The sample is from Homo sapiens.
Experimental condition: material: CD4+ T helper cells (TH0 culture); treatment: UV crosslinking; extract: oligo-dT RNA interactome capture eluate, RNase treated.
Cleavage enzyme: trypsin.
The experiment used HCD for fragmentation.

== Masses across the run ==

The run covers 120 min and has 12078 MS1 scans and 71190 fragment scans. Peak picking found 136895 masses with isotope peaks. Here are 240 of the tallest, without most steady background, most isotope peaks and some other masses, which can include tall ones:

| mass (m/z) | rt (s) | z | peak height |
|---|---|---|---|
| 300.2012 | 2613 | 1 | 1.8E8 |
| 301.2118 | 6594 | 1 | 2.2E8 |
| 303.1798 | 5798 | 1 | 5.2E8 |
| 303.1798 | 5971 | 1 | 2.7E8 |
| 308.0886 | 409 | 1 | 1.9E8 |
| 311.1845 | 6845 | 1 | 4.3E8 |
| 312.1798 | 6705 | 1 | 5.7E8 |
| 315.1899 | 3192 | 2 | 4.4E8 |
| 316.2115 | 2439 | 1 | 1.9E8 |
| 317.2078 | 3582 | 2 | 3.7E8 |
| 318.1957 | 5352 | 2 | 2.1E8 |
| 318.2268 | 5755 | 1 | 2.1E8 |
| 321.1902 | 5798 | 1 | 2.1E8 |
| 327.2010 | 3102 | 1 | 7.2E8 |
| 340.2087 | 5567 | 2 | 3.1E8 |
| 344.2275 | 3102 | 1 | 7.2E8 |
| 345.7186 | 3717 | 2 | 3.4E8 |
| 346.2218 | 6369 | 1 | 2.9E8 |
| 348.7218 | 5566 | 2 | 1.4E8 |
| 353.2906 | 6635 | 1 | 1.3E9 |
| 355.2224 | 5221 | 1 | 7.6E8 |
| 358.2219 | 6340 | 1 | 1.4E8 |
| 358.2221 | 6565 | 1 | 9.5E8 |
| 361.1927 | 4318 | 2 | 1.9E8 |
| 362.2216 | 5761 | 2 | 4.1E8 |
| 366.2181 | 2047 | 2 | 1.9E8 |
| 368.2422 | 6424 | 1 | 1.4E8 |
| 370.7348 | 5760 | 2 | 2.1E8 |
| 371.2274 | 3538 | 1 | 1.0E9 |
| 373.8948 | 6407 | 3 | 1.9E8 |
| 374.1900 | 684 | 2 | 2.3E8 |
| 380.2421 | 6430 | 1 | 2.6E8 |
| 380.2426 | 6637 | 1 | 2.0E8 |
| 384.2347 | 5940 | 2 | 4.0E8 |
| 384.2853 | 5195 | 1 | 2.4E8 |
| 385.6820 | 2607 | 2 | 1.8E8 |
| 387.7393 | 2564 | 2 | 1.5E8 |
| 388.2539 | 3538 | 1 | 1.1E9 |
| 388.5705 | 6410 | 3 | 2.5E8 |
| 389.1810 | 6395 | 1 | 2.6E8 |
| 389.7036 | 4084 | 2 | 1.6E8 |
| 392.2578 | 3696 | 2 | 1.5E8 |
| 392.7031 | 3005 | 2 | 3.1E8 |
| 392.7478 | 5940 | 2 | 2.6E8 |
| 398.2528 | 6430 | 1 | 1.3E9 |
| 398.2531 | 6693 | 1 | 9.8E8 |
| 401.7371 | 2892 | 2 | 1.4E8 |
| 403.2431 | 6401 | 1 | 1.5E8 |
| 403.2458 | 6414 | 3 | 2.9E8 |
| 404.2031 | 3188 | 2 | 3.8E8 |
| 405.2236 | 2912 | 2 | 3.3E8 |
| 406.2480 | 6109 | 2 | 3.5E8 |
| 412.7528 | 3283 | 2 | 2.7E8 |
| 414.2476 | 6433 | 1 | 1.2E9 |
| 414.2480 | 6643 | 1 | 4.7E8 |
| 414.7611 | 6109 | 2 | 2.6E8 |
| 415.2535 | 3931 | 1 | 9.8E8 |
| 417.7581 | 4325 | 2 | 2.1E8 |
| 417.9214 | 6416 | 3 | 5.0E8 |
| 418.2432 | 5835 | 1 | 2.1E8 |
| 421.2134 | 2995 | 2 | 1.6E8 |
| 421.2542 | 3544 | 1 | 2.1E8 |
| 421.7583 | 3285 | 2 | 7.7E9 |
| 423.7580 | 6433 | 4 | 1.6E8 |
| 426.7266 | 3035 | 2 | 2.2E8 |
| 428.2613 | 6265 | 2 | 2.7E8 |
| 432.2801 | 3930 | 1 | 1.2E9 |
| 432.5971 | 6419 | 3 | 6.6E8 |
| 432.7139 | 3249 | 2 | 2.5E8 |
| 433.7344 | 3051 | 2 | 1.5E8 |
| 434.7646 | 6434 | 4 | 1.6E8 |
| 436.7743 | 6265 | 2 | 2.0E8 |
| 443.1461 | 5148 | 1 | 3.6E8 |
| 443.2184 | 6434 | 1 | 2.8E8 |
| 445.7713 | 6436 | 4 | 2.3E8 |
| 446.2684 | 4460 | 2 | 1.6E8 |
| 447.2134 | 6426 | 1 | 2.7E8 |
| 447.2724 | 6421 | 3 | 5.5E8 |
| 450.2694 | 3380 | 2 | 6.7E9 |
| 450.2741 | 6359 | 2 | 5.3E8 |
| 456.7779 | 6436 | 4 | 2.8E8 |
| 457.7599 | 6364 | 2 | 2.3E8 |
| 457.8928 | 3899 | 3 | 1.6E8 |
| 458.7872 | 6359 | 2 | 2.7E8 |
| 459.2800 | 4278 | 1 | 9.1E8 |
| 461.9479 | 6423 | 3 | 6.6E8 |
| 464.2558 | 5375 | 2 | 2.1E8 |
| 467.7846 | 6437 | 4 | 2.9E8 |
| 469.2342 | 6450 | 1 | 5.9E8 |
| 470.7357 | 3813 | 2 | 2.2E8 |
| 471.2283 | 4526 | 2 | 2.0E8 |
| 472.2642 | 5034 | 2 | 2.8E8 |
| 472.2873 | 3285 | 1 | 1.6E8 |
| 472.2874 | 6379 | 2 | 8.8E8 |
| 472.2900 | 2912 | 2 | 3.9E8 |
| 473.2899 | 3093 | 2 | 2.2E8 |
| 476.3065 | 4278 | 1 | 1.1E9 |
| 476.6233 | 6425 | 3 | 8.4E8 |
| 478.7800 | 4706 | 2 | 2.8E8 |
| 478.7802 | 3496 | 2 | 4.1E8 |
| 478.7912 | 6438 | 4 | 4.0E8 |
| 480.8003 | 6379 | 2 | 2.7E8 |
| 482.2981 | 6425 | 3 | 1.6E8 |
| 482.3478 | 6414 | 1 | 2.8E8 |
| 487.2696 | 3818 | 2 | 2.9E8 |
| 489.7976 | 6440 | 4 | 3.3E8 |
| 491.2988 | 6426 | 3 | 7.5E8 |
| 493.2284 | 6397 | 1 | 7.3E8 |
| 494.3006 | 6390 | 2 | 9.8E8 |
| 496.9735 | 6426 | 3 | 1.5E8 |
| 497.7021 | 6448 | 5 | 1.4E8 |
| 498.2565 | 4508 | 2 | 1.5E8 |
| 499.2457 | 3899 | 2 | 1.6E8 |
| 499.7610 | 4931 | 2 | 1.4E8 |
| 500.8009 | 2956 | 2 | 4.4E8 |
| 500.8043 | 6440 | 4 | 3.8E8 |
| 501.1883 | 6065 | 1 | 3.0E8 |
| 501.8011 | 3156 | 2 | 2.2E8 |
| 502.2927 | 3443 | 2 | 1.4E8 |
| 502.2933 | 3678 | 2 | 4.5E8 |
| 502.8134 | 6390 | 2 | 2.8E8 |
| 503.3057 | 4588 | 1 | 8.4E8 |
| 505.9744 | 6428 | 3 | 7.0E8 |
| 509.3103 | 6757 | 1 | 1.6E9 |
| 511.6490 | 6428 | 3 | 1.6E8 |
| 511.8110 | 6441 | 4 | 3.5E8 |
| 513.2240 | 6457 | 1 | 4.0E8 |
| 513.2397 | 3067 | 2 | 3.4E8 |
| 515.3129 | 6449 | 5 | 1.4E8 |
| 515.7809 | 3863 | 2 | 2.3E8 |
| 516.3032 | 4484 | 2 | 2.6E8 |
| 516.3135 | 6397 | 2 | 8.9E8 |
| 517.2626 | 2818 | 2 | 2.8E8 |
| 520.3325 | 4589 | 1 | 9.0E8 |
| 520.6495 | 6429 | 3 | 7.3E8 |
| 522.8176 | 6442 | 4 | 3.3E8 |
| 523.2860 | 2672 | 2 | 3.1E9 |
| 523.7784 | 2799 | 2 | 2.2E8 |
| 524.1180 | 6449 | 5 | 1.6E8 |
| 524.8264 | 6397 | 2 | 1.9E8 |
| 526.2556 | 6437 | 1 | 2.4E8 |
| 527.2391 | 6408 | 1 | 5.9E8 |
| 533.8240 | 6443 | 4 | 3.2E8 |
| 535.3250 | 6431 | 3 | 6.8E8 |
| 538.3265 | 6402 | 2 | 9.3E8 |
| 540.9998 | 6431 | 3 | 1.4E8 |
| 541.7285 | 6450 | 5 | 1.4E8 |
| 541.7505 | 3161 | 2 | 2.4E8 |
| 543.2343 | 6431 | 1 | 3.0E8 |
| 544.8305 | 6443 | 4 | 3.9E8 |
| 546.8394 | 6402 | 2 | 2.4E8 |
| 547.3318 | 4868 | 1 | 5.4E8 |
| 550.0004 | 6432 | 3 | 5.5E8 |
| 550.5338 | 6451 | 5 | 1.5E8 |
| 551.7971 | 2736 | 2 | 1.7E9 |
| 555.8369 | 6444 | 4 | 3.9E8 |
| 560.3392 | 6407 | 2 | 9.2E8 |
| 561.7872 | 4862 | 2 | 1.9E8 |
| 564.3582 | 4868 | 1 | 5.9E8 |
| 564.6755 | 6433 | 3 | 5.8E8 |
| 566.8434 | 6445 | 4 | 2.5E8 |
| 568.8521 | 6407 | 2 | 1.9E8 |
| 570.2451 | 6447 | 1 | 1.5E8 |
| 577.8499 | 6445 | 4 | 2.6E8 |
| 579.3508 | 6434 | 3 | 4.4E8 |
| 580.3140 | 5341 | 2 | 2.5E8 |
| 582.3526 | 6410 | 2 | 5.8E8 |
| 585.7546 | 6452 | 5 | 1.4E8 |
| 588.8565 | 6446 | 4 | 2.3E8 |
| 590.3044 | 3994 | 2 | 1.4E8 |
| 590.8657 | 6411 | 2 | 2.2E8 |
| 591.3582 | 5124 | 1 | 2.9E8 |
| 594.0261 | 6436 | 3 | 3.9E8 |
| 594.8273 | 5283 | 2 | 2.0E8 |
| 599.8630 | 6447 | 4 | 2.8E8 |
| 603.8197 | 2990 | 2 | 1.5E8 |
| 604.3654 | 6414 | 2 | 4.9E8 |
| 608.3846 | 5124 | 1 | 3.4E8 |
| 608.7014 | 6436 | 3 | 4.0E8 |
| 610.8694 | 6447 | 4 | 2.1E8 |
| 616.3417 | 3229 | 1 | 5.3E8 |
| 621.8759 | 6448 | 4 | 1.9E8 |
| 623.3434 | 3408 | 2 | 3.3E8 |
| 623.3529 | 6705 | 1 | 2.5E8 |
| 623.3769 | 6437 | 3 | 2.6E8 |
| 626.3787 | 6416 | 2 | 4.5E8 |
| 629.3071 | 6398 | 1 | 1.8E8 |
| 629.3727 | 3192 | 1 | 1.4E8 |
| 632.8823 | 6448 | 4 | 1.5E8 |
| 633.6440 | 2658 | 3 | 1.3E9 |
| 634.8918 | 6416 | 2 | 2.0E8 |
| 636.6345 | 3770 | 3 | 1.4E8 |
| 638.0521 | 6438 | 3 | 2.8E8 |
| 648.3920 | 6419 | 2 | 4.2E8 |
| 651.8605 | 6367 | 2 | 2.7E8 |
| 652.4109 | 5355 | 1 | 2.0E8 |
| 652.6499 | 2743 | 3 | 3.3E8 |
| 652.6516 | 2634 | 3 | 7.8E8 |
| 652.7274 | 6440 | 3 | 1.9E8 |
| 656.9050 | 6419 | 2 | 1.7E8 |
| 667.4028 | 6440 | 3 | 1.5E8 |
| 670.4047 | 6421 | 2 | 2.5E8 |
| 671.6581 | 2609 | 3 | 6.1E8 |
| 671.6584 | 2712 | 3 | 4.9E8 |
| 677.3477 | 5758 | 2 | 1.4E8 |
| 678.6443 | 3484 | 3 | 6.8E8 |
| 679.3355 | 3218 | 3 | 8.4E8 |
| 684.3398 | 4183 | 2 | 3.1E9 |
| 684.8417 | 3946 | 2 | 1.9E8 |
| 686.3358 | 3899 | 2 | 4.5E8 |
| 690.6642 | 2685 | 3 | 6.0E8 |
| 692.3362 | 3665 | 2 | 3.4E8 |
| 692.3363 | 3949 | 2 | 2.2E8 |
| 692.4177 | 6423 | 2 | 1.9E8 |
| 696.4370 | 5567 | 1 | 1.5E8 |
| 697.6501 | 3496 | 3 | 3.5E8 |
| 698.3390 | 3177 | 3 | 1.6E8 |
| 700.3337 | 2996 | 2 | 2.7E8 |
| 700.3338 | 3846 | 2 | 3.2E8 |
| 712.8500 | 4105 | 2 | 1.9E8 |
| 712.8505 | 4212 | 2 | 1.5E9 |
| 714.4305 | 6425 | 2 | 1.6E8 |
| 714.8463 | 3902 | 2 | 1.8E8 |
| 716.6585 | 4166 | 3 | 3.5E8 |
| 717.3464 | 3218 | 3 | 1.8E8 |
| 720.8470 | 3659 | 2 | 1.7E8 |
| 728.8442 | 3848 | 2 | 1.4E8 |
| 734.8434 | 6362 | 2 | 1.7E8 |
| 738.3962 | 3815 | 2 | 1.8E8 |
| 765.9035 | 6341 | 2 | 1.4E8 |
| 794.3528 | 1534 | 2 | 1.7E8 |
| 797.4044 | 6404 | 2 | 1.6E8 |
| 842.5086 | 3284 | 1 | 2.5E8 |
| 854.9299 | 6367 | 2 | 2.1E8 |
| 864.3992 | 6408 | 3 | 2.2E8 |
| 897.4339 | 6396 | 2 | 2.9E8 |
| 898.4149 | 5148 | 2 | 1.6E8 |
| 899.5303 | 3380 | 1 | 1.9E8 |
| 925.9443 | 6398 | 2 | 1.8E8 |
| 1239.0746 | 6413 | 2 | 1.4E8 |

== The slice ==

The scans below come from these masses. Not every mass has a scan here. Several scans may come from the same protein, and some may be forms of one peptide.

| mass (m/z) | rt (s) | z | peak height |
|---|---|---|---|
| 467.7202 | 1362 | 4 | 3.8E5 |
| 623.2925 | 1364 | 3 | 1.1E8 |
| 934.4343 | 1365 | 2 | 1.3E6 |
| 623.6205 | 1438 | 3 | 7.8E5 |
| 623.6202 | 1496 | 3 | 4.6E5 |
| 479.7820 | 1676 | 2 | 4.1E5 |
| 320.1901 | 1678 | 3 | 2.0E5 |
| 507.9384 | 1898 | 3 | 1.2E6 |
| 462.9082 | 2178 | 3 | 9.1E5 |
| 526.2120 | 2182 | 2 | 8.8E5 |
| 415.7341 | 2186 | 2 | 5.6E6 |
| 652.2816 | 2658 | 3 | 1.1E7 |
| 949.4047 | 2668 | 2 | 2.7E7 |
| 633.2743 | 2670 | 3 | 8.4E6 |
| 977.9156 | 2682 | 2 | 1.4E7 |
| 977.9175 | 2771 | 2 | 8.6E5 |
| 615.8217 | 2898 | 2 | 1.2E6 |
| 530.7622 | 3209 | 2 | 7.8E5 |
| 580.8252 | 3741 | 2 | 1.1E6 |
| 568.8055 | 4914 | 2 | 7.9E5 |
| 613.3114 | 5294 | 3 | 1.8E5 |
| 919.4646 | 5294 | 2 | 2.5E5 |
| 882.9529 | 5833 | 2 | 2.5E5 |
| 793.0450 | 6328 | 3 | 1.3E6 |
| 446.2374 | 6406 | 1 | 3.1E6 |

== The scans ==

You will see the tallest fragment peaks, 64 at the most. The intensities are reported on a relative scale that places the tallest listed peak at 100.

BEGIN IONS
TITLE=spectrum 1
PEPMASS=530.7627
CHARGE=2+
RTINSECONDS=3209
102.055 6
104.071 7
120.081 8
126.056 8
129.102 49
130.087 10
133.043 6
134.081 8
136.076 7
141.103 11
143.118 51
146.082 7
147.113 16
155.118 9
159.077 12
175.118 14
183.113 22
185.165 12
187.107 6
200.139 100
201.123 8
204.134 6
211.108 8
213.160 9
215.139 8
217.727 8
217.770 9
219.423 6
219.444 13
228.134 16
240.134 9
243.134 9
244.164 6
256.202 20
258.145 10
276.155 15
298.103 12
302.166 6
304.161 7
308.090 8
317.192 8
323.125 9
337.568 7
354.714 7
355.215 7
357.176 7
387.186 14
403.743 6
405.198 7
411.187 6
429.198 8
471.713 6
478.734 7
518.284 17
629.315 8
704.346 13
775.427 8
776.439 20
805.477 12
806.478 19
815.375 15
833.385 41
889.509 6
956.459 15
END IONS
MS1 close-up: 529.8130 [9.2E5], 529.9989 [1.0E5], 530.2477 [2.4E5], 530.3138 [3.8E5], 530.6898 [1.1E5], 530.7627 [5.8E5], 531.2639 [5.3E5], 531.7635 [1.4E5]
Proposed sequence: NLEE(cam)LEEK (fairly high)
From: Ras GTPase-activating protein-binding protein 2 (G3BP2, Q9UN86)
Matched peaks: 102.06: imm E | 129.10: y1-H2O | 130.09: y1-NH3 | 147.11: y1 | 200.14: a2 | 211.11: b2-NH3 | 228.13: b2 | 258.15: y2-H2O | 276.16: y2 | 357.18: b3 | 387.19: y3-H2O | 405.20: y3 | 411.19: internal LEE(cam)-H2O | 429.20: internal LEE(cam) | 518.28: y4 | 704.35: y5 | 815.38: y6-H2O | 833.39: y6

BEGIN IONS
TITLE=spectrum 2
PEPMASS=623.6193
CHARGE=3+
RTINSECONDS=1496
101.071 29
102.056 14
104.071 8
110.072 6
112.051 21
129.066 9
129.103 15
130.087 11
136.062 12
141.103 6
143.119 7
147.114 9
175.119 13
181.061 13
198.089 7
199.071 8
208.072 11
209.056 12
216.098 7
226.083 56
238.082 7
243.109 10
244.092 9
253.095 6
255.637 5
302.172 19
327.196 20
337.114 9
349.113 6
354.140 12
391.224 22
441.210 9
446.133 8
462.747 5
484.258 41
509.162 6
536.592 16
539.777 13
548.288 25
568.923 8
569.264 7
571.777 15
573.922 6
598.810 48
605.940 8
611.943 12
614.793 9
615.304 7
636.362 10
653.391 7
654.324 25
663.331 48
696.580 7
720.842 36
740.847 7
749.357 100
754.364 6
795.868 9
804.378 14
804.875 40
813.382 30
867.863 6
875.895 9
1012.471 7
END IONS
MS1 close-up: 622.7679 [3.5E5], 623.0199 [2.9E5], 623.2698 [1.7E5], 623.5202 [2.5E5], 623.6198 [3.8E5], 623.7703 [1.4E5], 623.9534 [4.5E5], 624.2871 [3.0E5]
Proposed sequence: ENQGDETQGQ(deam)QPPQRR (medium); or ENQGDETQGQQ(deam)PPQRR (very low)
These differ only in where the modification sits.
From: Y-box-binding protein 1 (YBX1, P67809)
Matched peaks (best match): 101.07: imm Q | 102.06: a1 | 175.12: y1 | 216.10: a2 | 226.08: b2-H2O | 243.11: internal NQ | 244.09: b2 | 327.20: y5²⁺ | 354.14: b3-H2O | 391.22: y6²⁺ | 484.26: y8²⁺ | 539.78: y9-NH3²⁺ | 548.29: y9²⁺ | 598.81: y10²⁺ | 636.36: y5-NH3 | 653.39: y5 | 654.32: y11-H2O²⁺ | 663.33: y11²⁺ | 720.84: y12²⁺ | 740.85: y13-NH3²⁺ | 749.36: y13²⁺ | 804.38: y14-H2O²⁺ | 804.88: y14-NH3²⁺ | 813.38: y14²⁺

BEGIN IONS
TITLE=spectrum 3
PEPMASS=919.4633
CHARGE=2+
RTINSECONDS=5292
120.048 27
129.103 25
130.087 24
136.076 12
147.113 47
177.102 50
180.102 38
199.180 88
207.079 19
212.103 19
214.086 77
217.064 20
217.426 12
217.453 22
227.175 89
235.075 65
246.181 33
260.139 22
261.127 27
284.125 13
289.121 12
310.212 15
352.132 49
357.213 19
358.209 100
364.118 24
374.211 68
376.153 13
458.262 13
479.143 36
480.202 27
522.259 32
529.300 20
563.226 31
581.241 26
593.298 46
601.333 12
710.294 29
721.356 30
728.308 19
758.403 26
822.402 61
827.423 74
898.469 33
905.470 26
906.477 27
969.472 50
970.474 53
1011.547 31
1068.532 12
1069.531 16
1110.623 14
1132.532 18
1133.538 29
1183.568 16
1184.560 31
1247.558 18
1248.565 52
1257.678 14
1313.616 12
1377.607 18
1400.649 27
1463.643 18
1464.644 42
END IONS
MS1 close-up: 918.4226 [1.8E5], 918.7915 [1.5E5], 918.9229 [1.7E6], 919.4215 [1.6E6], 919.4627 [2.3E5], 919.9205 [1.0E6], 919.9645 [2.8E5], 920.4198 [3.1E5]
Proposed sequence: (cam)-FM(ox)QTFVLAPEGSVPNK (fairly high)
From: Ras GTPase-activating protein-binding protein 2 (G3BP2, Q9UN86)
Matched peaks: 129.10: y1-H2O | 130.09: y1-NH3 | 147.11: y1 | 177.10: a1 | 284.13: internal PEG | 352.13: b2 | 358.21: y3 | 563.23: b4-H2O | 581.24: b4 | 601.33: y6 | 710.29: b5-H2O | 728.31: b5 | 827.42: y8 | 898.47: y9 | 1011.55: y10 | 1110.62: y11 | 1257.68: y12

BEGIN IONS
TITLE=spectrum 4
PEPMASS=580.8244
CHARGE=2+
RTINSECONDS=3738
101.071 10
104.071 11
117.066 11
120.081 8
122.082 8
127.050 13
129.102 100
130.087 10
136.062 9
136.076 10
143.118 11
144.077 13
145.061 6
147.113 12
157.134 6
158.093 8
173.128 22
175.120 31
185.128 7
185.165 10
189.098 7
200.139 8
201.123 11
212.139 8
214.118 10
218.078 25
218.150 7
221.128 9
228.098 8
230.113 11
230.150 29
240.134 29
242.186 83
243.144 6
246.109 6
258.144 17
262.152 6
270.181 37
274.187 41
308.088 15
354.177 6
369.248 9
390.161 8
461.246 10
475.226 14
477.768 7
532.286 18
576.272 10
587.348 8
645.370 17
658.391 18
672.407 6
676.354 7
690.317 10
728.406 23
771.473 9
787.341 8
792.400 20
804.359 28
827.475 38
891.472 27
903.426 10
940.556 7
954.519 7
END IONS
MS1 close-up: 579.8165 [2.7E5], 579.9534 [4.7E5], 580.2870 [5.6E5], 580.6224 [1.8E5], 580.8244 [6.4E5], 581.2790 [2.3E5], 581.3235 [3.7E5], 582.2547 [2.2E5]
Proposed sequence: (cam)-VLVM(ox)LAAQSR (low)
From: FAST kinase domain-containing protein 4 (TBRG4, Q969Z0), if the peptide is right
Matched peaks: 101.07: imm Q | 129.10: a1 | 158.09: y1-NH3 | 175.12: y1 | 242.19: a2 | 262.15: y2 | 270.18: b2 | 369.25: b3 | 461.25: y4 | 532.29: y5 | 645.37: y6 | 728.41: y7-CH4SO | 792.40: y7 | 827.48: y8-CH4SO | 891.47: y8 | 940.56: y9-CH4SO

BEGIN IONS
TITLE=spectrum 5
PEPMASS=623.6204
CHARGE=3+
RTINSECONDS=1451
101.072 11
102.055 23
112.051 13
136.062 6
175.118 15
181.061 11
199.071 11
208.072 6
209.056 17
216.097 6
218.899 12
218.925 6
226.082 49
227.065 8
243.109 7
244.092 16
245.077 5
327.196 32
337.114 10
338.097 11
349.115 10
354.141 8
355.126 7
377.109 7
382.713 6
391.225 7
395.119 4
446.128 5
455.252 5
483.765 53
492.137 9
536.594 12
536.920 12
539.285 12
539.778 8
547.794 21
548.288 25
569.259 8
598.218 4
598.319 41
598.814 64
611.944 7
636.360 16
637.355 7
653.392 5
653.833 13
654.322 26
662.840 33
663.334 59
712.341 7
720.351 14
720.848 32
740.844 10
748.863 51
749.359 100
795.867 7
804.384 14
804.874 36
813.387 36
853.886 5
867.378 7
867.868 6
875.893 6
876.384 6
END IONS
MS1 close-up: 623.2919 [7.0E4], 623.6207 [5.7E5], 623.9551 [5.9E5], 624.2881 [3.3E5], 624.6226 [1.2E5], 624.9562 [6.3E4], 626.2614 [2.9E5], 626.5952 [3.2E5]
Proposed sequence: ENQGDETQ(deam)GQQPPQRR (medium); or ENQ(deam)GDETQGQQPPQRR (very low)
These differ only in where the modification sits.
From: Y-box-binding protein 1 (YBX1, P67809)
Matched peaks (best match): 101.07: imm Q | 102.06: a1 | 175.12: y1 | 216.10: a2 | 226.08: b2-H2O | 227.07: b2-NH3 | 243.11: internal NQ | 244.09: b2 | 245.08: internal DE | 327.20: y5²⁺ | 354.14: b3-H2O | 355.13: b3-NH3 | 382.71: y6-NH3²⁺ | 391.23: y6²⁺ | 455.25: y7²⁺ | 483.77: y8²⁺ | 539.78: y9-NH3²⁺ | 548.29: y9²⁺ | 598.81: y10²⁺ | 636.36: y5-NH3 | 653.39: y5 | 654.32: y11-H2O²⁺ | 663.33: y11²⁺ | 712.34: y12-NH3²⁺ | 720.85: y12²⁺ | 740.84: y13-NH3²⁺ | 749.36: y13²⁺ | 804.38: y14-H2O²⁺ | 804.87: y14-NH3²⁺ | 813.39: y14²⁺

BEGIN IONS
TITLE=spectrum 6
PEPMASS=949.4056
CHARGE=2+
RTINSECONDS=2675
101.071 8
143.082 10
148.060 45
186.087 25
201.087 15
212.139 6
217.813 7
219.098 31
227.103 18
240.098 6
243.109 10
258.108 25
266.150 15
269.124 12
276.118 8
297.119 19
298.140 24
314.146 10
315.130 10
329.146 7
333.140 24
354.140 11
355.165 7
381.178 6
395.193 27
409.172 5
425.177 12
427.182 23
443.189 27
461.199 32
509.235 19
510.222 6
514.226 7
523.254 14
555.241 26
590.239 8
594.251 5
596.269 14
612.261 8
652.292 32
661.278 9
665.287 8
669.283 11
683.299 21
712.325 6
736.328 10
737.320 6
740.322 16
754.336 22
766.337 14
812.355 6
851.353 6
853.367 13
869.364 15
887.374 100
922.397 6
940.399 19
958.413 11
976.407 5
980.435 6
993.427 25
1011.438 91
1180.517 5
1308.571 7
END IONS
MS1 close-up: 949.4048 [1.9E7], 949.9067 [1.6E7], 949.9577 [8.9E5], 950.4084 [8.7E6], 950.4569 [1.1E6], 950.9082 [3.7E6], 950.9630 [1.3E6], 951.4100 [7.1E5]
Proposed sequence: AADPPAENSSAPEAEQGGAE (high)
From: Y-box-binding protein 1 (YBX1, P67809)
Matched peaks: 101.07: imm Q | 143.08: b2 | 148.06: y1 | 186.09: internal QG | 201.09: y2-H2O | 219.10: y2 | 227.10: internal PE | 240.10: b3-H2O | 243.11: internal QGG | 258.11: b3 | 266.15: internal PPA | 276.12: y3 | 298.14: internal PAE | 314.15: internal QGGA | 315.13: y4-H2O | 329.15: internal AEQ | 333.14: y4 | 355.17: b4 | 381.18: internal ADPP | 395.19: internal PPAE | 427.18: internal PEAE | 443.19: y5-H2O | 461.20: y5 | 509.24: internal PPAEN | 523.25: b6 | 555.24: internal PEAEQ | 590.24: y6 | 596.27: internal PPAENS | 612.26: internal PEAEQG | 652.29: b7 | 661.28: y7 | 766.34: b8 | 853.37: b9 | 869.36: y9-H2O | 887.37: y9 | 922.40: b10-H2O | 940.40: b10 | 958.41: y10 | 993.43: b11-H2O | 1011.44: b11 | 1308.57: b14

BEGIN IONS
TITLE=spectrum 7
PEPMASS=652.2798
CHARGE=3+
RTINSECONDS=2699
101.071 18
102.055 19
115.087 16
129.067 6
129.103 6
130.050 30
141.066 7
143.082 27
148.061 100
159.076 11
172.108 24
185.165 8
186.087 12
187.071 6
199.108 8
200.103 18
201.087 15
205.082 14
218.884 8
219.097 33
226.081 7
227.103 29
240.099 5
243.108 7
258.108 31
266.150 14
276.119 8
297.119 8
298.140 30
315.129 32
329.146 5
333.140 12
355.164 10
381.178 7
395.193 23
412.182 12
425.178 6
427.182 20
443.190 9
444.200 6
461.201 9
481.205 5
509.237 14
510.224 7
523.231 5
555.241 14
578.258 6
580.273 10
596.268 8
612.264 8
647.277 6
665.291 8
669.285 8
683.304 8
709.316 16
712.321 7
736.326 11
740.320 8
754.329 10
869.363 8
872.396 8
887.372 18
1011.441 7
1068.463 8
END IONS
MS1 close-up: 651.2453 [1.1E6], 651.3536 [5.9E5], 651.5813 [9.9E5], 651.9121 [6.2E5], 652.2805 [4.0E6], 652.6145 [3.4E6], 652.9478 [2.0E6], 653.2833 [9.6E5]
Compared with scan 6, this peptide measures about 57.02 Da heavier. Recurring here: scan 6's y1, y2, y3, y4, y5 and y9. Shifted by that mass: scan 6's b2 to 200.10, b3 to 315.13, b4 to 412.18, b6 to 580.27, b7 to 709.32.
Proposed sequence: (cam)-AADPPAENSSAPEAEQGGAE (medium); or AAD(cam)PPAENSSAPEAEQGGAE (very low)
These differ only in where the modification sits.
From: Y-box-binding protein 1 (YBX1, P67809)
Matched peaks (best match): 101.07: a1 | 102.06: imm E | 129.07: b1 | 130.05: y1-H2O | 141.07: internal SA-H2O | 148.06: y1 | 159.08: internal SA | 172.11: a2 | 186.09: internal QG | 187.07: internal AD | 199.11: internal PE-CO | 200.10: b2 | 201.09: y2-H2O | 219.10: y2 | 227.10: internal PE | 243.11: internal QGG | 258.11: y3-H2O | 266.15: internal PPA | 276.12: y3 | 297.12: b3-H2O | 298.14: internal PAE | 315.13: b3 | 329.15: internal AEQ | 333.14: y4 | 381.18: internal ADPP | 395.19: internal PPAE | 412.18: b4 | 427.18: internal PEAE | 443.19: y5-H2O | 461.20: y5 | 509.24: b5 | 555.24: internal PEAEQ | 580.27: b6 | 596.27: internal PPAENS | 612.26: internal PEAEQG | 709.32: b7 | 869.36: y9-H2O | 887.37: y9 | 1068.46: b11

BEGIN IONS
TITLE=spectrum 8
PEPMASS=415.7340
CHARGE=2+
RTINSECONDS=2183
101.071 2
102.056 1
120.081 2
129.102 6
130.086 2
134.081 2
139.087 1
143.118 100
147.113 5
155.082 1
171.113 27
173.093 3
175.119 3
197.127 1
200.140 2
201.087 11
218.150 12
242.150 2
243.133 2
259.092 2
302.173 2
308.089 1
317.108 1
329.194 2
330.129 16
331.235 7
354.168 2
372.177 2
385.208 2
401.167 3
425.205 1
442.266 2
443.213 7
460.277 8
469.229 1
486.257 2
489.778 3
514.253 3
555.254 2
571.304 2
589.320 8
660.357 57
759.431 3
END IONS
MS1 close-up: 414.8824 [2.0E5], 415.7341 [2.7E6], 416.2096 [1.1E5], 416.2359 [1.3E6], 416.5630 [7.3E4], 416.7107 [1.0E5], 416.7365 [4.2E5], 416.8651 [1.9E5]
Proposed sequence: AVAEELAK (high)
From: FAST kinase domain-containing protein 4 (TBRG4, Q969Z0)
Matched peaks: 102.06: imm E | 129.10: y1-H2O | 130.09: y1-NH3 | 143.12: a2 | 147.11: y1 | 171.11: b2 | 173.09: internal AE-CO | 200.14: y2-H2O | 201.09: internal AE | 218.15: y2 | 242.15: b3 | 243.13: internal EL | 259.09: internal EE | 330.13: internal AEE | 331.24: y3 | 354.17: internal EEL-H2O | 372.18: internal EEL | 442.27: y4-H2O | 443.21: internal AEEL | 460.28: y4 | 571.30: y5-H2O | 589.32: y5 | 660.36: y6 | 759.43: y7

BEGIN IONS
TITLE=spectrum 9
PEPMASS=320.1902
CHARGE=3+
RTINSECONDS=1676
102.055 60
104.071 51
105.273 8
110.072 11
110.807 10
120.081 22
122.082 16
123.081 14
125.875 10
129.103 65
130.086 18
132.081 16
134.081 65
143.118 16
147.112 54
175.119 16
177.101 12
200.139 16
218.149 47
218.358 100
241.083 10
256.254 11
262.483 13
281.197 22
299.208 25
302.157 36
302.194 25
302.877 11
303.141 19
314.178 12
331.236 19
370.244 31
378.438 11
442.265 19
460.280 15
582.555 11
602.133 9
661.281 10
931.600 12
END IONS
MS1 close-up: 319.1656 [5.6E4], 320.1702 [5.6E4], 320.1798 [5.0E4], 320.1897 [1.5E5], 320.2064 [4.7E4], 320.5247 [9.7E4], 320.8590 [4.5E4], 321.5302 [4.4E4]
Relative to scan 8, the neutral mass is about 128.10 Da heavier. The peaks in common include that scan's y1, y2, y3 and y4. Moved by the same mass: scan 8's b2 to 299.21 (b3 here), b3 to 370.24 (b4 here).
Proposed sequence: KAVAEELAK (high)
From: FAST kinase domain-containing protein 4 (TBRG4, Q969Z0)
Matched peaks: 102.06: imm E | 129.10: y1-H2O | 130.09: y1-NH3 | 147.11: y1 | 200.14: b2 | 218.15: y2 | 281.20: b3-H2O | 299.21: b3 | 331.24: y3 | 370.24: b4 | 442.27: y4-H2O | 460.28: y4

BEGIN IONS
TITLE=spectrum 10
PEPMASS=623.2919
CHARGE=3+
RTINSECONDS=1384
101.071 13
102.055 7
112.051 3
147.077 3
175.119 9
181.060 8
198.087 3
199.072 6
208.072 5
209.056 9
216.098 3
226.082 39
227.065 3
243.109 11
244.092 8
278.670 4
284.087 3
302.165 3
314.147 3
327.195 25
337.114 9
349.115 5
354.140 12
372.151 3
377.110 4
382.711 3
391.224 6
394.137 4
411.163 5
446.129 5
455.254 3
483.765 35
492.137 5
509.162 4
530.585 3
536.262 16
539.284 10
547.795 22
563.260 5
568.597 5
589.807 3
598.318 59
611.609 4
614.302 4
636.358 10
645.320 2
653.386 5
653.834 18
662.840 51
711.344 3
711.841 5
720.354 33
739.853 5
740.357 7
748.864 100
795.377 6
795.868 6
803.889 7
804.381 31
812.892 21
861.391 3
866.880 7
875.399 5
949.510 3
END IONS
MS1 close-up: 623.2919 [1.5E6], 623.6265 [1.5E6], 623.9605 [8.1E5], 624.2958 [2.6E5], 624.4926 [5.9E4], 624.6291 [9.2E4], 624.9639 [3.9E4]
Proposed sequence: ENQGDETQGQQPPQRR (high)
From: Y-box-binding protein 1 (YBX1, P67809)
Matched peaks: 101.07: imm Q | 102.06: a1 | 175.12: y1 | 216.10: a2 | 226.08: b2-H2O | 227.07: b2-NH3 | 243.11: internal NQ | 244.09: b2 | 278.67: y4²⁺ | 314.15: internal QGQ | 327.20: y5²⁺ | 354.14: b3-H2O | 372.15: b3 | 382.71: y6-NH3²⁺ | 391.22: y6²⁺ | 411.16: b4-H2O | 455.25: y7²⁺ | 483.77: y8²⁺ | 539.28: y9-NH3²⁺ | 547.80: y9²⁺ | 589.81: y10-NH3²⁺ | 598.32: y10²⁺ | 636.36: y5-NH3 | 653.39: y5 | 653.83: y11-H2O²⁺ | 662.84: y11²⁺ | 711.34: y12-H2O²⁺ | 711.84: y12-NH3²⁺ | 720.35: y12²⁺ | 739.85: y13-H2O²⁺ | 740.36: y13-NH3²⁺ | 748.86: y13²⁺ | 803.89: y14-H2O²⁺ | 804.38: y14-NH3²⁺ | 812.89: y14²⁺

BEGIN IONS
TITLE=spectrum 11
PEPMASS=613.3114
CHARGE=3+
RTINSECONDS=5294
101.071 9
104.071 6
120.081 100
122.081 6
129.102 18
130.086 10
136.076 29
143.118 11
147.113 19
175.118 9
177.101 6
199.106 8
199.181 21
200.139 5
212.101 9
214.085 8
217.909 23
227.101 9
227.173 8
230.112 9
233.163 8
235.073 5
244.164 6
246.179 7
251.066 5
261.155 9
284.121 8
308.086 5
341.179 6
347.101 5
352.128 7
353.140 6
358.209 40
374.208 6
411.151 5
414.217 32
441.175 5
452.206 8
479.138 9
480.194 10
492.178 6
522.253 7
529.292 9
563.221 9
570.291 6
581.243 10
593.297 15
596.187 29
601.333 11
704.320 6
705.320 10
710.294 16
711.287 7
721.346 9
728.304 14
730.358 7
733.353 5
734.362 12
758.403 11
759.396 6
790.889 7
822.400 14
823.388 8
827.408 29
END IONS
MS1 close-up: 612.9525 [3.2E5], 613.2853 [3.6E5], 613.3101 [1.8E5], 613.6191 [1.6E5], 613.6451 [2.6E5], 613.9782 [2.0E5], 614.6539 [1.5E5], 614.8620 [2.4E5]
Same neutral mass as scan 3, at another charge and at about the same time. The peaks in common include scan 3's b2, b4, b5, y1, y3 and y6.
Proposed sequence: (cam)-FM(ox)QTFVLAPEGSVPNK (fairly high)
From: Ras GTPase-activating protein-binding protein 2 (G3BP2, Q9UN86)
Matched peaks: 101.07: imm Q | 120.08: imm F | 129.10: y1-H2O | 130.09: y1-NH3 | 147.11: y1 | 177.10: a1 | 199.11: internal PE-CO | 212.10: internal PN | 227.10: internal PE | 230.11: internal QT | 261.16: y2 | 341.18: y3-NH3 | 352.13: b2 | 358.21: y3 | 414.22: y8²⁺ | 480.19: b3 | 563.22: b4-H2O | 581.24: b4 | 601.33: y6 | 710.29: b5-H2O | 711.29: b5-NH3 | 728.30: b5 | 730.36: y7

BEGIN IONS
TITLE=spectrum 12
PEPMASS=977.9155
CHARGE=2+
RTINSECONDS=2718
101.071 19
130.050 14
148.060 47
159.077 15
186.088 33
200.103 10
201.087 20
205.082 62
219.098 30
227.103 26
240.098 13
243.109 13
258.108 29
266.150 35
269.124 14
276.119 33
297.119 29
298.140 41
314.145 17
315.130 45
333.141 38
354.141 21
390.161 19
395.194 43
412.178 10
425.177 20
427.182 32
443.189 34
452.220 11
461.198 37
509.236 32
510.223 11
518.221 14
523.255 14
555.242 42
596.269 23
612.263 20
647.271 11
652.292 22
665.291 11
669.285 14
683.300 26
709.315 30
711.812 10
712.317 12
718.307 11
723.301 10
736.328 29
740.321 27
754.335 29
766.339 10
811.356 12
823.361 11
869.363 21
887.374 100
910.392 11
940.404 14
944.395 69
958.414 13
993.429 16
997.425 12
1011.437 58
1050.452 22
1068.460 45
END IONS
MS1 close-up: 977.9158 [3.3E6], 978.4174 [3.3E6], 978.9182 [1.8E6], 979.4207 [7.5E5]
Proposed sequence: (cam)-AADPPAENSSAPEAEQGGAE (low); or AAD(cam)PPAENSSAPEAEQGGAE (very low)
These differ only in where the modification sits.
From: Y-box-binding protein 1 (YBX1, P67809), if the peptide is right
Matched peaks (best match): 101.07: a1 | 130.05: y1-H2O | 148.06: y1 | 159.08: internal SA | 186.09: internal QG | 200.10: b2 | 201.09: y2-H2O | 219.10: y2 | 227.10: internal PE | 243.11: internal QGG | 258.11: y3-H2O | 266.15: internal PPA | 276.12: y3 | 297.12: b3-H2O | 298.14: internal PAE | 314.15: internal QGGA | 315.13: b3 | 333.14: y4 | 395.19: internal PPAE | 412.18: b4 | 427.18: internal PEAE | 443.19: y5-H2O | 461.20: y5 | 509.24: b5 | 555.24: internal PEAEQ | 596.27: internal PPAENS | 612.26: internal PEAEQG | 709.32: b7 | 823.36: b8 | 869.36: y9-H2O | 887.37: y9 | 910.39: b9 | 940.40: y10-H2O | 958.41: y10 | 997.43: b10 | 1050.45: b11-H2O | 1068.46: b11

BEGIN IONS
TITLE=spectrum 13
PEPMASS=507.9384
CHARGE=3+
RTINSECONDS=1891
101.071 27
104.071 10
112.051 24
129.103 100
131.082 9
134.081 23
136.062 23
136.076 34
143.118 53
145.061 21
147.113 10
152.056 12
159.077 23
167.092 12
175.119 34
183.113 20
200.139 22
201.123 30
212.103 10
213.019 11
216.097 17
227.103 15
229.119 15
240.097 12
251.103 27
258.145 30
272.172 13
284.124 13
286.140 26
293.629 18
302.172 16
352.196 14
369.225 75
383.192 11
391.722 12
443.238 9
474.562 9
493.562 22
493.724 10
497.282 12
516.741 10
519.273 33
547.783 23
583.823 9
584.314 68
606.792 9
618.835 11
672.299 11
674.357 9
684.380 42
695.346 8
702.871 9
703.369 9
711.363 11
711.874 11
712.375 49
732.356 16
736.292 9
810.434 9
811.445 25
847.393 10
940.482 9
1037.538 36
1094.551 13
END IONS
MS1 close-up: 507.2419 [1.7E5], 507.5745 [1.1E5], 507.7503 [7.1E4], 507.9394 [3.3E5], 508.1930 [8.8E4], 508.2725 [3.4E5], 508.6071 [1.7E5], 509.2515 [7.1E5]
Proposed sequence: VE(cam)AKPEVQSQPPR (medium); or (cam)-VEAKPEVQSQPPR (very low)
These differ only in where the modification sits.
From: Ras GTPase-activating protein-binding protein 2 (G3BP2, Q9UN86)
Matched peaks (best match): 101.07: imm Q | 175.12: y1 | 258.15: a2 | 272.17: y2 | 286.14: b2 | 352.20: y3-NH3 | 369.23: y3 | 497.28: y4 | 519.27: y9²⁺ | 584.31: y5 | 618.84: y11²⁺ | 674.36: b12²⁺ | 695.35: y6-NH3 | 702.87: y12-H2O²⁺ | 703.37: y12-NH3²⁺ | 711.36: b6 | 711.87: y12²⁺ | 712.38: y6 | 810.43: b7 | 811.45: y7 | 940.48: y8 | 1037.54: y9

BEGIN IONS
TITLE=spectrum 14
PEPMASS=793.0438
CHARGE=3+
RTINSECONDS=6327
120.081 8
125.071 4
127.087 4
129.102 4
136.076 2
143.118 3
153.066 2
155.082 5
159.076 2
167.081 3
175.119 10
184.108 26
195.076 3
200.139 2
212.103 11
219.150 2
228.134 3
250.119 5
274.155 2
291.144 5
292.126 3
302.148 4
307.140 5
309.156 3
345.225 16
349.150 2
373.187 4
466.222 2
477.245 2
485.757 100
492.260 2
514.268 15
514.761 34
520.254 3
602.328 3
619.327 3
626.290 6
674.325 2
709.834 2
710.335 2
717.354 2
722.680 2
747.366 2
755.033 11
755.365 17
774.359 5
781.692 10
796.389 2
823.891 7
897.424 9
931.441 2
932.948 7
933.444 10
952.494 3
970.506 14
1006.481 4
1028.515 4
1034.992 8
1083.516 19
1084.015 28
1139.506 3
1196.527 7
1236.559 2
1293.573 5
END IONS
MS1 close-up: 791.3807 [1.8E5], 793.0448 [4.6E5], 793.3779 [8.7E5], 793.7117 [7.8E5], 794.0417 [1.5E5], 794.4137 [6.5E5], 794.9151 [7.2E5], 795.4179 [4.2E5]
Proposed sequence: NPPGFAFVEFE(cam)DPRDAADAVR (low); or NPPGFAFVEFED(cam)PRDAADAVR (very low)
These differ only in where the modification sits.
From: Serine/arginine-rich splicing factor 3 (SRSF3, P84103), if the peptide is right
Matched peaks (best match): 120.08: imm F | 127.09: internal PG-CO | 155.08: internal PG | 175.12: y1 | 184.11: a2 | 195.08: b2-NH3 | 212.10: b2 | 291.14: b3-H2O | 292.13: b3-NH3 | 302.15: internal PGF | 309.16: b3 | 345.23: y3 | 349.15: b4-NH3 | 373.19: internal PGFA | 477.25: y9-NH3²⁺ | 485.76: y9²⁺ | 514.27: y5-NH3 | 520.25: internal PGFAF | 602.33: y6 | 619.33: internal PGFAFV | 626.29: internal PRDAAD | 709.83: y12²⁺ | 710.34: y12²⁺ M+1 | 717.35: y7 | 722.68: y19³⁺ | 755.03: y20³⁺ | 755.37: y20³⁺ M+1 | 774.36: y13²⁺ | 823.89: y14²⁺ | 897.42: y15²⁺ | 932.95: y16²⁺ | 933.44: y16²⁺ M+1 | 952.49: y9-H2O | 970.51: y9 | 1006.48: y17²⁺ | 1034.99: y18²⁺ | 1083.52: y19²⁺ | 1084.02: y19²⁺ M+1

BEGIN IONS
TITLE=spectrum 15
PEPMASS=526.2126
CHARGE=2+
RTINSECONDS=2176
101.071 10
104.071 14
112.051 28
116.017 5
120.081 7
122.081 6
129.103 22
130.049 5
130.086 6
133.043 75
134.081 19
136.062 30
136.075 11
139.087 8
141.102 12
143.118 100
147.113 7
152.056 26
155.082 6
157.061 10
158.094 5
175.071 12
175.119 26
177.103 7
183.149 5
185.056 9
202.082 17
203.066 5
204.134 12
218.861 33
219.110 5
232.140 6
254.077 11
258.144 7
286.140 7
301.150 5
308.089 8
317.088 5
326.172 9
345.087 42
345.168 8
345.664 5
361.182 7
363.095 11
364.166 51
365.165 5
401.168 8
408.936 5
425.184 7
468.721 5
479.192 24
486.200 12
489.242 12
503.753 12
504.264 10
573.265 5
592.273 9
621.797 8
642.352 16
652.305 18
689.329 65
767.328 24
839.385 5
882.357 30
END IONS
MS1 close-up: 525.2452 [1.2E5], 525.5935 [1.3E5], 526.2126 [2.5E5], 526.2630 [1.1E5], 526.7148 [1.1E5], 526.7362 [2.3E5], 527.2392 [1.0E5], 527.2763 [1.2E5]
Proposed sequence: DSC(cam)PLD(cam)C(cam)K (medium)
From: Serine/arginine-rich splicing factor 3 (SRSF3, P84103), if the peptide is right
Matched peaks: 129.10: y1-H2O | 130.09: y1-NH3 | 133.04: imm C(cam) | 147.11: y1 | 175.07: a2 | 185.06: b2-H2O | 203.07: b2 | 345.09: b3-H2O | 345.17: y5²⁺ | 363.10: b3 | 425.18: y6²⁺ | 479.19: y3 | 592.27: y4 | 689.33: y5

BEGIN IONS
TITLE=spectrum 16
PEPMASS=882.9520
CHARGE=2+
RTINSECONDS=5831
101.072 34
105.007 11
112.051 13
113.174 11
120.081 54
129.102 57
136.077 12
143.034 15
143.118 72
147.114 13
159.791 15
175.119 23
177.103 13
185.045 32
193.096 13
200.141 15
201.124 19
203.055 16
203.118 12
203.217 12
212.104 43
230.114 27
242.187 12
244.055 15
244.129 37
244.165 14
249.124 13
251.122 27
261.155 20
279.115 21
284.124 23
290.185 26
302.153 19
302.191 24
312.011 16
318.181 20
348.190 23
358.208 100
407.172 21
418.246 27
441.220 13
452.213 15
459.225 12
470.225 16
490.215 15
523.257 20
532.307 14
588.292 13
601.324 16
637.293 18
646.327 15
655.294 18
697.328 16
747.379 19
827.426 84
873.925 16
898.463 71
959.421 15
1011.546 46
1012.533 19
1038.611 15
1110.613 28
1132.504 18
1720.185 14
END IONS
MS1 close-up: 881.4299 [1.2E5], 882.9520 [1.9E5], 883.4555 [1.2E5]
Compared with scan 3, the neutral mass is about 73.02 Da lighter. Shared peaks include that scan's y1, y3, y6, y8, y9, y10 and y11. Shifted by that mass: that scan's b2 to 279.12, b5 to 655.29.
Proposed sequence: FMQTFVLAPEGSVPNK (high)
From: Ras GTPase-activating protein-binding protein 2 (G3BP2, Q9UN86)
Matched peaks: 101.07: imm Q | 120.08: imm F | 129.10: y1-H2O | 147.11: y1 | 244.13: y2-NH3 | 251.12: a2 | 261.16: y2 | 279.12: b2 | 284.12: internal PEG | 348.19: internal TFV | 358.21: y3 | 407.17: b3 | 441.22: y9-NH3²⁺ | 470.23: internal PEGSV | 490.22: b4-H2O | 601.32: y6 | 655.29: b5 | 827.43: y8 | 898.46: y9 | 1011.55: y10 | 1110.61: y11

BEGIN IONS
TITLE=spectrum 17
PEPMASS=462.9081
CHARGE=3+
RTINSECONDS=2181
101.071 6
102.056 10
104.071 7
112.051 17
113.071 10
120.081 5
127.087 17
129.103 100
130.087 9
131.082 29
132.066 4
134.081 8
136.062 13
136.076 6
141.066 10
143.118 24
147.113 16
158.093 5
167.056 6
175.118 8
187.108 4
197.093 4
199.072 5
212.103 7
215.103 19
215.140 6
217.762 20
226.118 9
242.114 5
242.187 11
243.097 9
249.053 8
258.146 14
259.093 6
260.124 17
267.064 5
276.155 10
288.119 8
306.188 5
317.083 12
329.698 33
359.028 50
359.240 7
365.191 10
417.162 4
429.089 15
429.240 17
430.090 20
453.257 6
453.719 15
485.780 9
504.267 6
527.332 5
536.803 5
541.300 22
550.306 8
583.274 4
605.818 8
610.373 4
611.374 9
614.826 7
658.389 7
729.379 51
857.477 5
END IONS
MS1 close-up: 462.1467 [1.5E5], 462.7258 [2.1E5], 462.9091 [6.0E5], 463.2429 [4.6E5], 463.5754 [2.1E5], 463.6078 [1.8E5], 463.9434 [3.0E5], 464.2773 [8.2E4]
Proposed sequence: (cam)-TEELKPQVEEK (medium); or TE(cam)ELKPQVEEK (very low)
These differ only in where the modification sits.
From: Ras GTPase-activating protein-binding protein 2 (G3BP2, Q9UN86)
Matched peaks (best match): 101.07: imm Q | 102.06: imm E | 129.10: y1-H2O | 130.09: y1-NH3 | 131.08: a1 | 147.11: y1 | 258.15: y2-H2O | 260.12: a2 | 276.16: y2 | 288.12: b2 | 365.19: y6²⁺ | 417.16: b3 | 429.24: y7²⁺ | 485.78: y8²⁺ | 504.27: y4 | 541.30: y9-H2O²⁺ | 550.31: y9²⁺ | 583.27: internal PQVEE | 605.82: y10-H2O²⁺ | 614.83: y10²⁺ | 729.38: y6 | 857.48: y7

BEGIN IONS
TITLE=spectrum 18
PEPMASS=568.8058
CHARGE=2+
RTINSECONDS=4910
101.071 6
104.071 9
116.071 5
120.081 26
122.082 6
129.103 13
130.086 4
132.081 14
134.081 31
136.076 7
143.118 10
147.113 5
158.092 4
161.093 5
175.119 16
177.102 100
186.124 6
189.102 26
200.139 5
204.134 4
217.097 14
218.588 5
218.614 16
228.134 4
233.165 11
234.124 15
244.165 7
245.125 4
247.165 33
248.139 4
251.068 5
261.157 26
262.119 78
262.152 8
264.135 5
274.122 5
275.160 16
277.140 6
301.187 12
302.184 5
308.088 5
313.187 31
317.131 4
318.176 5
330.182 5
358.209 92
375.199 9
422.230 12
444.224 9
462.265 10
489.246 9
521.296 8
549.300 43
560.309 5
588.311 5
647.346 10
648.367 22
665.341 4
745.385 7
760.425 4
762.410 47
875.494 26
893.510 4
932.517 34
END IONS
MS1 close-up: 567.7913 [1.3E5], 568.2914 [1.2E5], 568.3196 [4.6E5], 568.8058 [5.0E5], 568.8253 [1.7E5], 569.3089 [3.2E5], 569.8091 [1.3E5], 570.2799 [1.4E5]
Proposed sequence: (cam)-FGLNVSSISR (fairly high)
From: SAP domain-containing ribonucleoprotein (SARNP, P82979)
Matched peaks: 120.08: imm F | 158.09: y1-NH3 | 175.12: y1 | 177.10: a1 | 200.14: internal LN-CO | 228.13: internal LN | 234.12: a2 | 245.13: y2-NH3 | 262.12: b2 | 262.15: y2 | 358.21: y3-NH3 | 375.20: b3 | 462.27: y4 | 489.25: b4 | 549.30: y5 | 588.31: b5 | 648.37: y6 | 745.39: y7-NH3 | 762.41: y7 | 875.49: y8 | 932.52: y9

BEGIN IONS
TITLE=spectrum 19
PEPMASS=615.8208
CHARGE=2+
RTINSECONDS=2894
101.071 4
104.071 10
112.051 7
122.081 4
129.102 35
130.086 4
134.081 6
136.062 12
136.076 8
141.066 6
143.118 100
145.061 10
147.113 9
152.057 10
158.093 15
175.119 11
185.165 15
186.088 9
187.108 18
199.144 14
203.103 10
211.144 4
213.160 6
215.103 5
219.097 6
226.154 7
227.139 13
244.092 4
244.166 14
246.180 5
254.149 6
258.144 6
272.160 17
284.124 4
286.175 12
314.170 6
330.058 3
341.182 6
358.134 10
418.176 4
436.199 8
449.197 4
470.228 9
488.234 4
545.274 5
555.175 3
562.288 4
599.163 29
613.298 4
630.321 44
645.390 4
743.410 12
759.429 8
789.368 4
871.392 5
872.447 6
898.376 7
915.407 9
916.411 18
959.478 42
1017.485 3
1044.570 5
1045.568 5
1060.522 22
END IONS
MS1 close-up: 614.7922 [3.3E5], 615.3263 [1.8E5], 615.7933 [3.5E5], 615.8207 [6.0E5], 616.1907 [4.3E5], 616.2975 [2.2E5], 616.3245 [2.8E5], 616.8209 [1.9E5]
Proposed sequence: (cam)-ITSEIPQTER (fairly high)
From: SAP domain-containing ribonucleoprotein (SARNP, P82979)
Matched peaks: 101.07: imm Q | 143.12: a1 | 158.09: y1-NH3 | 175.12: y1 | 211.14: internal IP | 244.17: a2 | 254.15: b2-H2O | 272.16: b2 | 341.18: b3-H2O | 470.23: b4-H2O | 488.23: b4 | 613.30: y5-NH3 | 630.32: y5 | 743.41: y6 | 872.45: y7 | 959.48: y8 | 1060.52: y9

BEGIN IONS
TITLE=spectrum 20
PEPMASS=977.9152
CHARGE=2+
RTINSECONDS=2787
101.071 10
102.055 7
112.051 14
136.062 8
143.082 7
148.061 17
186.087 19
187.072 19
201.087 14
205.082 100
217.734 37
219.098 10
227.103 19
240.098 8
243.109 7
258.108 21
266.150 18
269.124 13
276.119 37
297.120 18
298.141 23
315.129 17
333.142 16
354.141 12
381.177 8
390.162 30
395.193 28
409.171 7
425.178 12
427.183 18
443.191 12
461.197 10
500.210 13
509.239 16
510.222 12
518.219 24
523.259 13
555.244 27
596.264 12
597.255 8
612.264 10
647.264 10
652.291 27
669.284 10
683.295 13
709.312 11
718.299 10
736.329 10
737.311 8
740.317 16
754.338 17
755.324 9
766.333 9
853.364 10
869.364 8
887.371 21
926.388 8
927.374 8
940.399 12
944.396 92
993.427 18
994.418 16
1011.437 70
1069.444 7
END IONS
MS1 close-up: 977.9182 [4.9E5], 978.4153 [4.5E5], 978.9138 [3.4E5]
Compared with scan 6, the neutral mass is about 57.02 Da heavier. Shared peaks include scan 6's b2, b3, b7, b8, b9, b10 and b11. Moved by the same mass: that scan's y1 to 205.08, y2 to 276.12, y3 to 333.14, y4 to 390.16, y5 to 518.22.
Proposed sequence: AADPPAENSSAPEAEQGGAE(cam) (medium); or AADPPAENSSAPEAE(cam)QGGAE (very low)
These differ only in where the modification sits.
From: Y-box-binding protein 1 (YBX1, P67809), if the peptide is right
Matched peaks (best match): 101.07: imm Q | 102.06: imm E | 143.08: b2 | 186.09: internal QG | 187.07: y1-H2O | 201.09: internal AE | 205.08: y1 | 227.10: internal PE | 240.10: b3-H2O | 243.11: internal QGG | 258.11: b3 | 266.15: internal PPA | 276.12: y2 | 298.14: internal PAE | 315.13: y3-H2O | 333.14: y3 | 381.18: internal ADPP | 390.16: y4 | 395.19: internal PPAE | 427.18: internal PEAE | 500.21: y5-H2O | 518.22: y5 | 555.24: internal PEAEQ | 596.26: internal PPAENS | 612.26: internal PEAEQG | 647.26: y6 | 652.29: b7 | 718.30: y7 | 766.33: b8 | 853.36: b9 | 926.39: y9-H2O | 927.37: y9-NH3 | 940.40: b10 | 944.40: y9 | 993.43: b11-H2O | 994.42: b11-NH3 | 1011.44: b11

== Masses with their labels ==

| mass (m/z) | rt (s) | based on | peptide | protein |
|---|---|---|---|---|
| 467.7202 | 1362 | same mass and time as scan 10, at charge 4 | ENQGDETQGQQPPQRR | YBX1 |
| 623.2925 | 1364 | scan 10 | ENQGDETQGQQPPQRR | YBX1 |
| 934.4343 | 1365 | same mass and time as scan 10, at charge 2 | ENQGDETQGQQPPQRR | YBX1 |
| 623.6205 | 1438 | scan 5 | ENQGDETQ(deam)GQQPPQRR (site uncertain) | YBX1 |
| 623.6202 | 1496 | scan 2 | ENQGDETQGQ(deam)QPPQRR (site uncertain) | YBX1 |
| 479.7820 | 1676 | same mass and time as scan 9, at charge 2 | KAVAEELAK | TBRG4 |
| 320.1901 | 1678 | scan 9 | KAVAEELAK | TBRG4 |
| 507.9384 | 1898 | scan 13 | VE(cam)AKPEVQSQPPR (site uncertain) | G3BP2 |
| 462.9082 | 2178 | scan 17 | (cam)-TEELKPQVEEK (site uncertain) | G3BP2 |
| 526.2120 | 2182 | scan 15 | DSC(cam)PLD(cam)C(cam)K (uncertain) | SRSF3, if the peptide is right |
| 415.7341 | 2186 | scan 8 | AVAEELAK | TBRG4 |
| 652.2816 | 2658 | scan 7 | (cam)-AADPPAENSSAPEAEQGGAE (site uncertain) | YBX1 |
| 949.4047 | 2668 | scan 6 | AADPPAENSSAPEAEQGGAE | YBX1 |
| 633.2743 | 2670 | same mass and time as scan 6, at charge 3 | AADPPAENSSAPEAEQGGAE | YBX1 |
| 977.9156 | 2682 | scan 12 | (cam)-AADPPAENSSAPEAEQGGAE (only a guess) | YBX1, if the peptide is right |
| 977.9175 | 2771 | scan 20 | AADPPAENSSAPEAEQGGAE(cam) (uncertain) | YBX1, if the peptide is right |
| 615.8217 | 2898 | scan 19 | (cam)-ITSEIPQTER | SARNP |
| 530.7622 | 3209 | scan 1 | NLEE(cam)LEEK | G3BP2 |
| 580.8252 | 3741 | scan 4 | (cam)-VLVM(ox)LAAQSR (uncertain) | TBRG4, if the peptide is right |
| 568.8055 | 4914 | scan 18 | (cam)-FGLNVSSISR | SARNP |
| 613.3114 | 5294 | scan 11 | (cam)-FM(ox)QTFVLAPEGSVPNK | G3BP2 |
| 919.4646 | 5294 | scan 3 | (cam)-FM(ox)QTFVLAPEGSVPNK | G3BP2 |
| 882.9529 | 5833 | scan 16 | FMQTFVLAPEGSVPNK | G3BP2 |
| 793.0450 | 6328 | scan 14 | NPPGFAFVEFE(cam)DPRDAADAVR (only a guess) | SRSF3, if the peptide is right |
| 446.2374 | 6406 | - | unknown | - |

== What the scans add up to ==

- Scans 1, 3, 11, 13, 16 and 17: 4 peptides of Ras GTPase-activating protein-binding protein 2 (G3BP2, Q9UN86). These scans cover residues 108-123, 206-224 and 278-290 of its 482 residues.
- Scans 2, 5, 6, 7 and 10: 2 peptides of Y-box-binding protein 1 (YBX1, P67809). These scans cover residues 265-280 and 305-324 of its 324 residues. Scans 12 and 20 may belong here too.
- Scans 8 and 9: 2 peptides of FAST kinase domain-containing protein 4 (TBRG4, Q969Z0). These scans cover residues 623-631 of its 631 residues. Scan 4 may belong here too.
- Scans 18 and 19: 2 peptides of SAP domain-containing ribonucleoprotein (SARNP, P82979). These scans cover residues 93-102 and 157-166 of its 210 residues.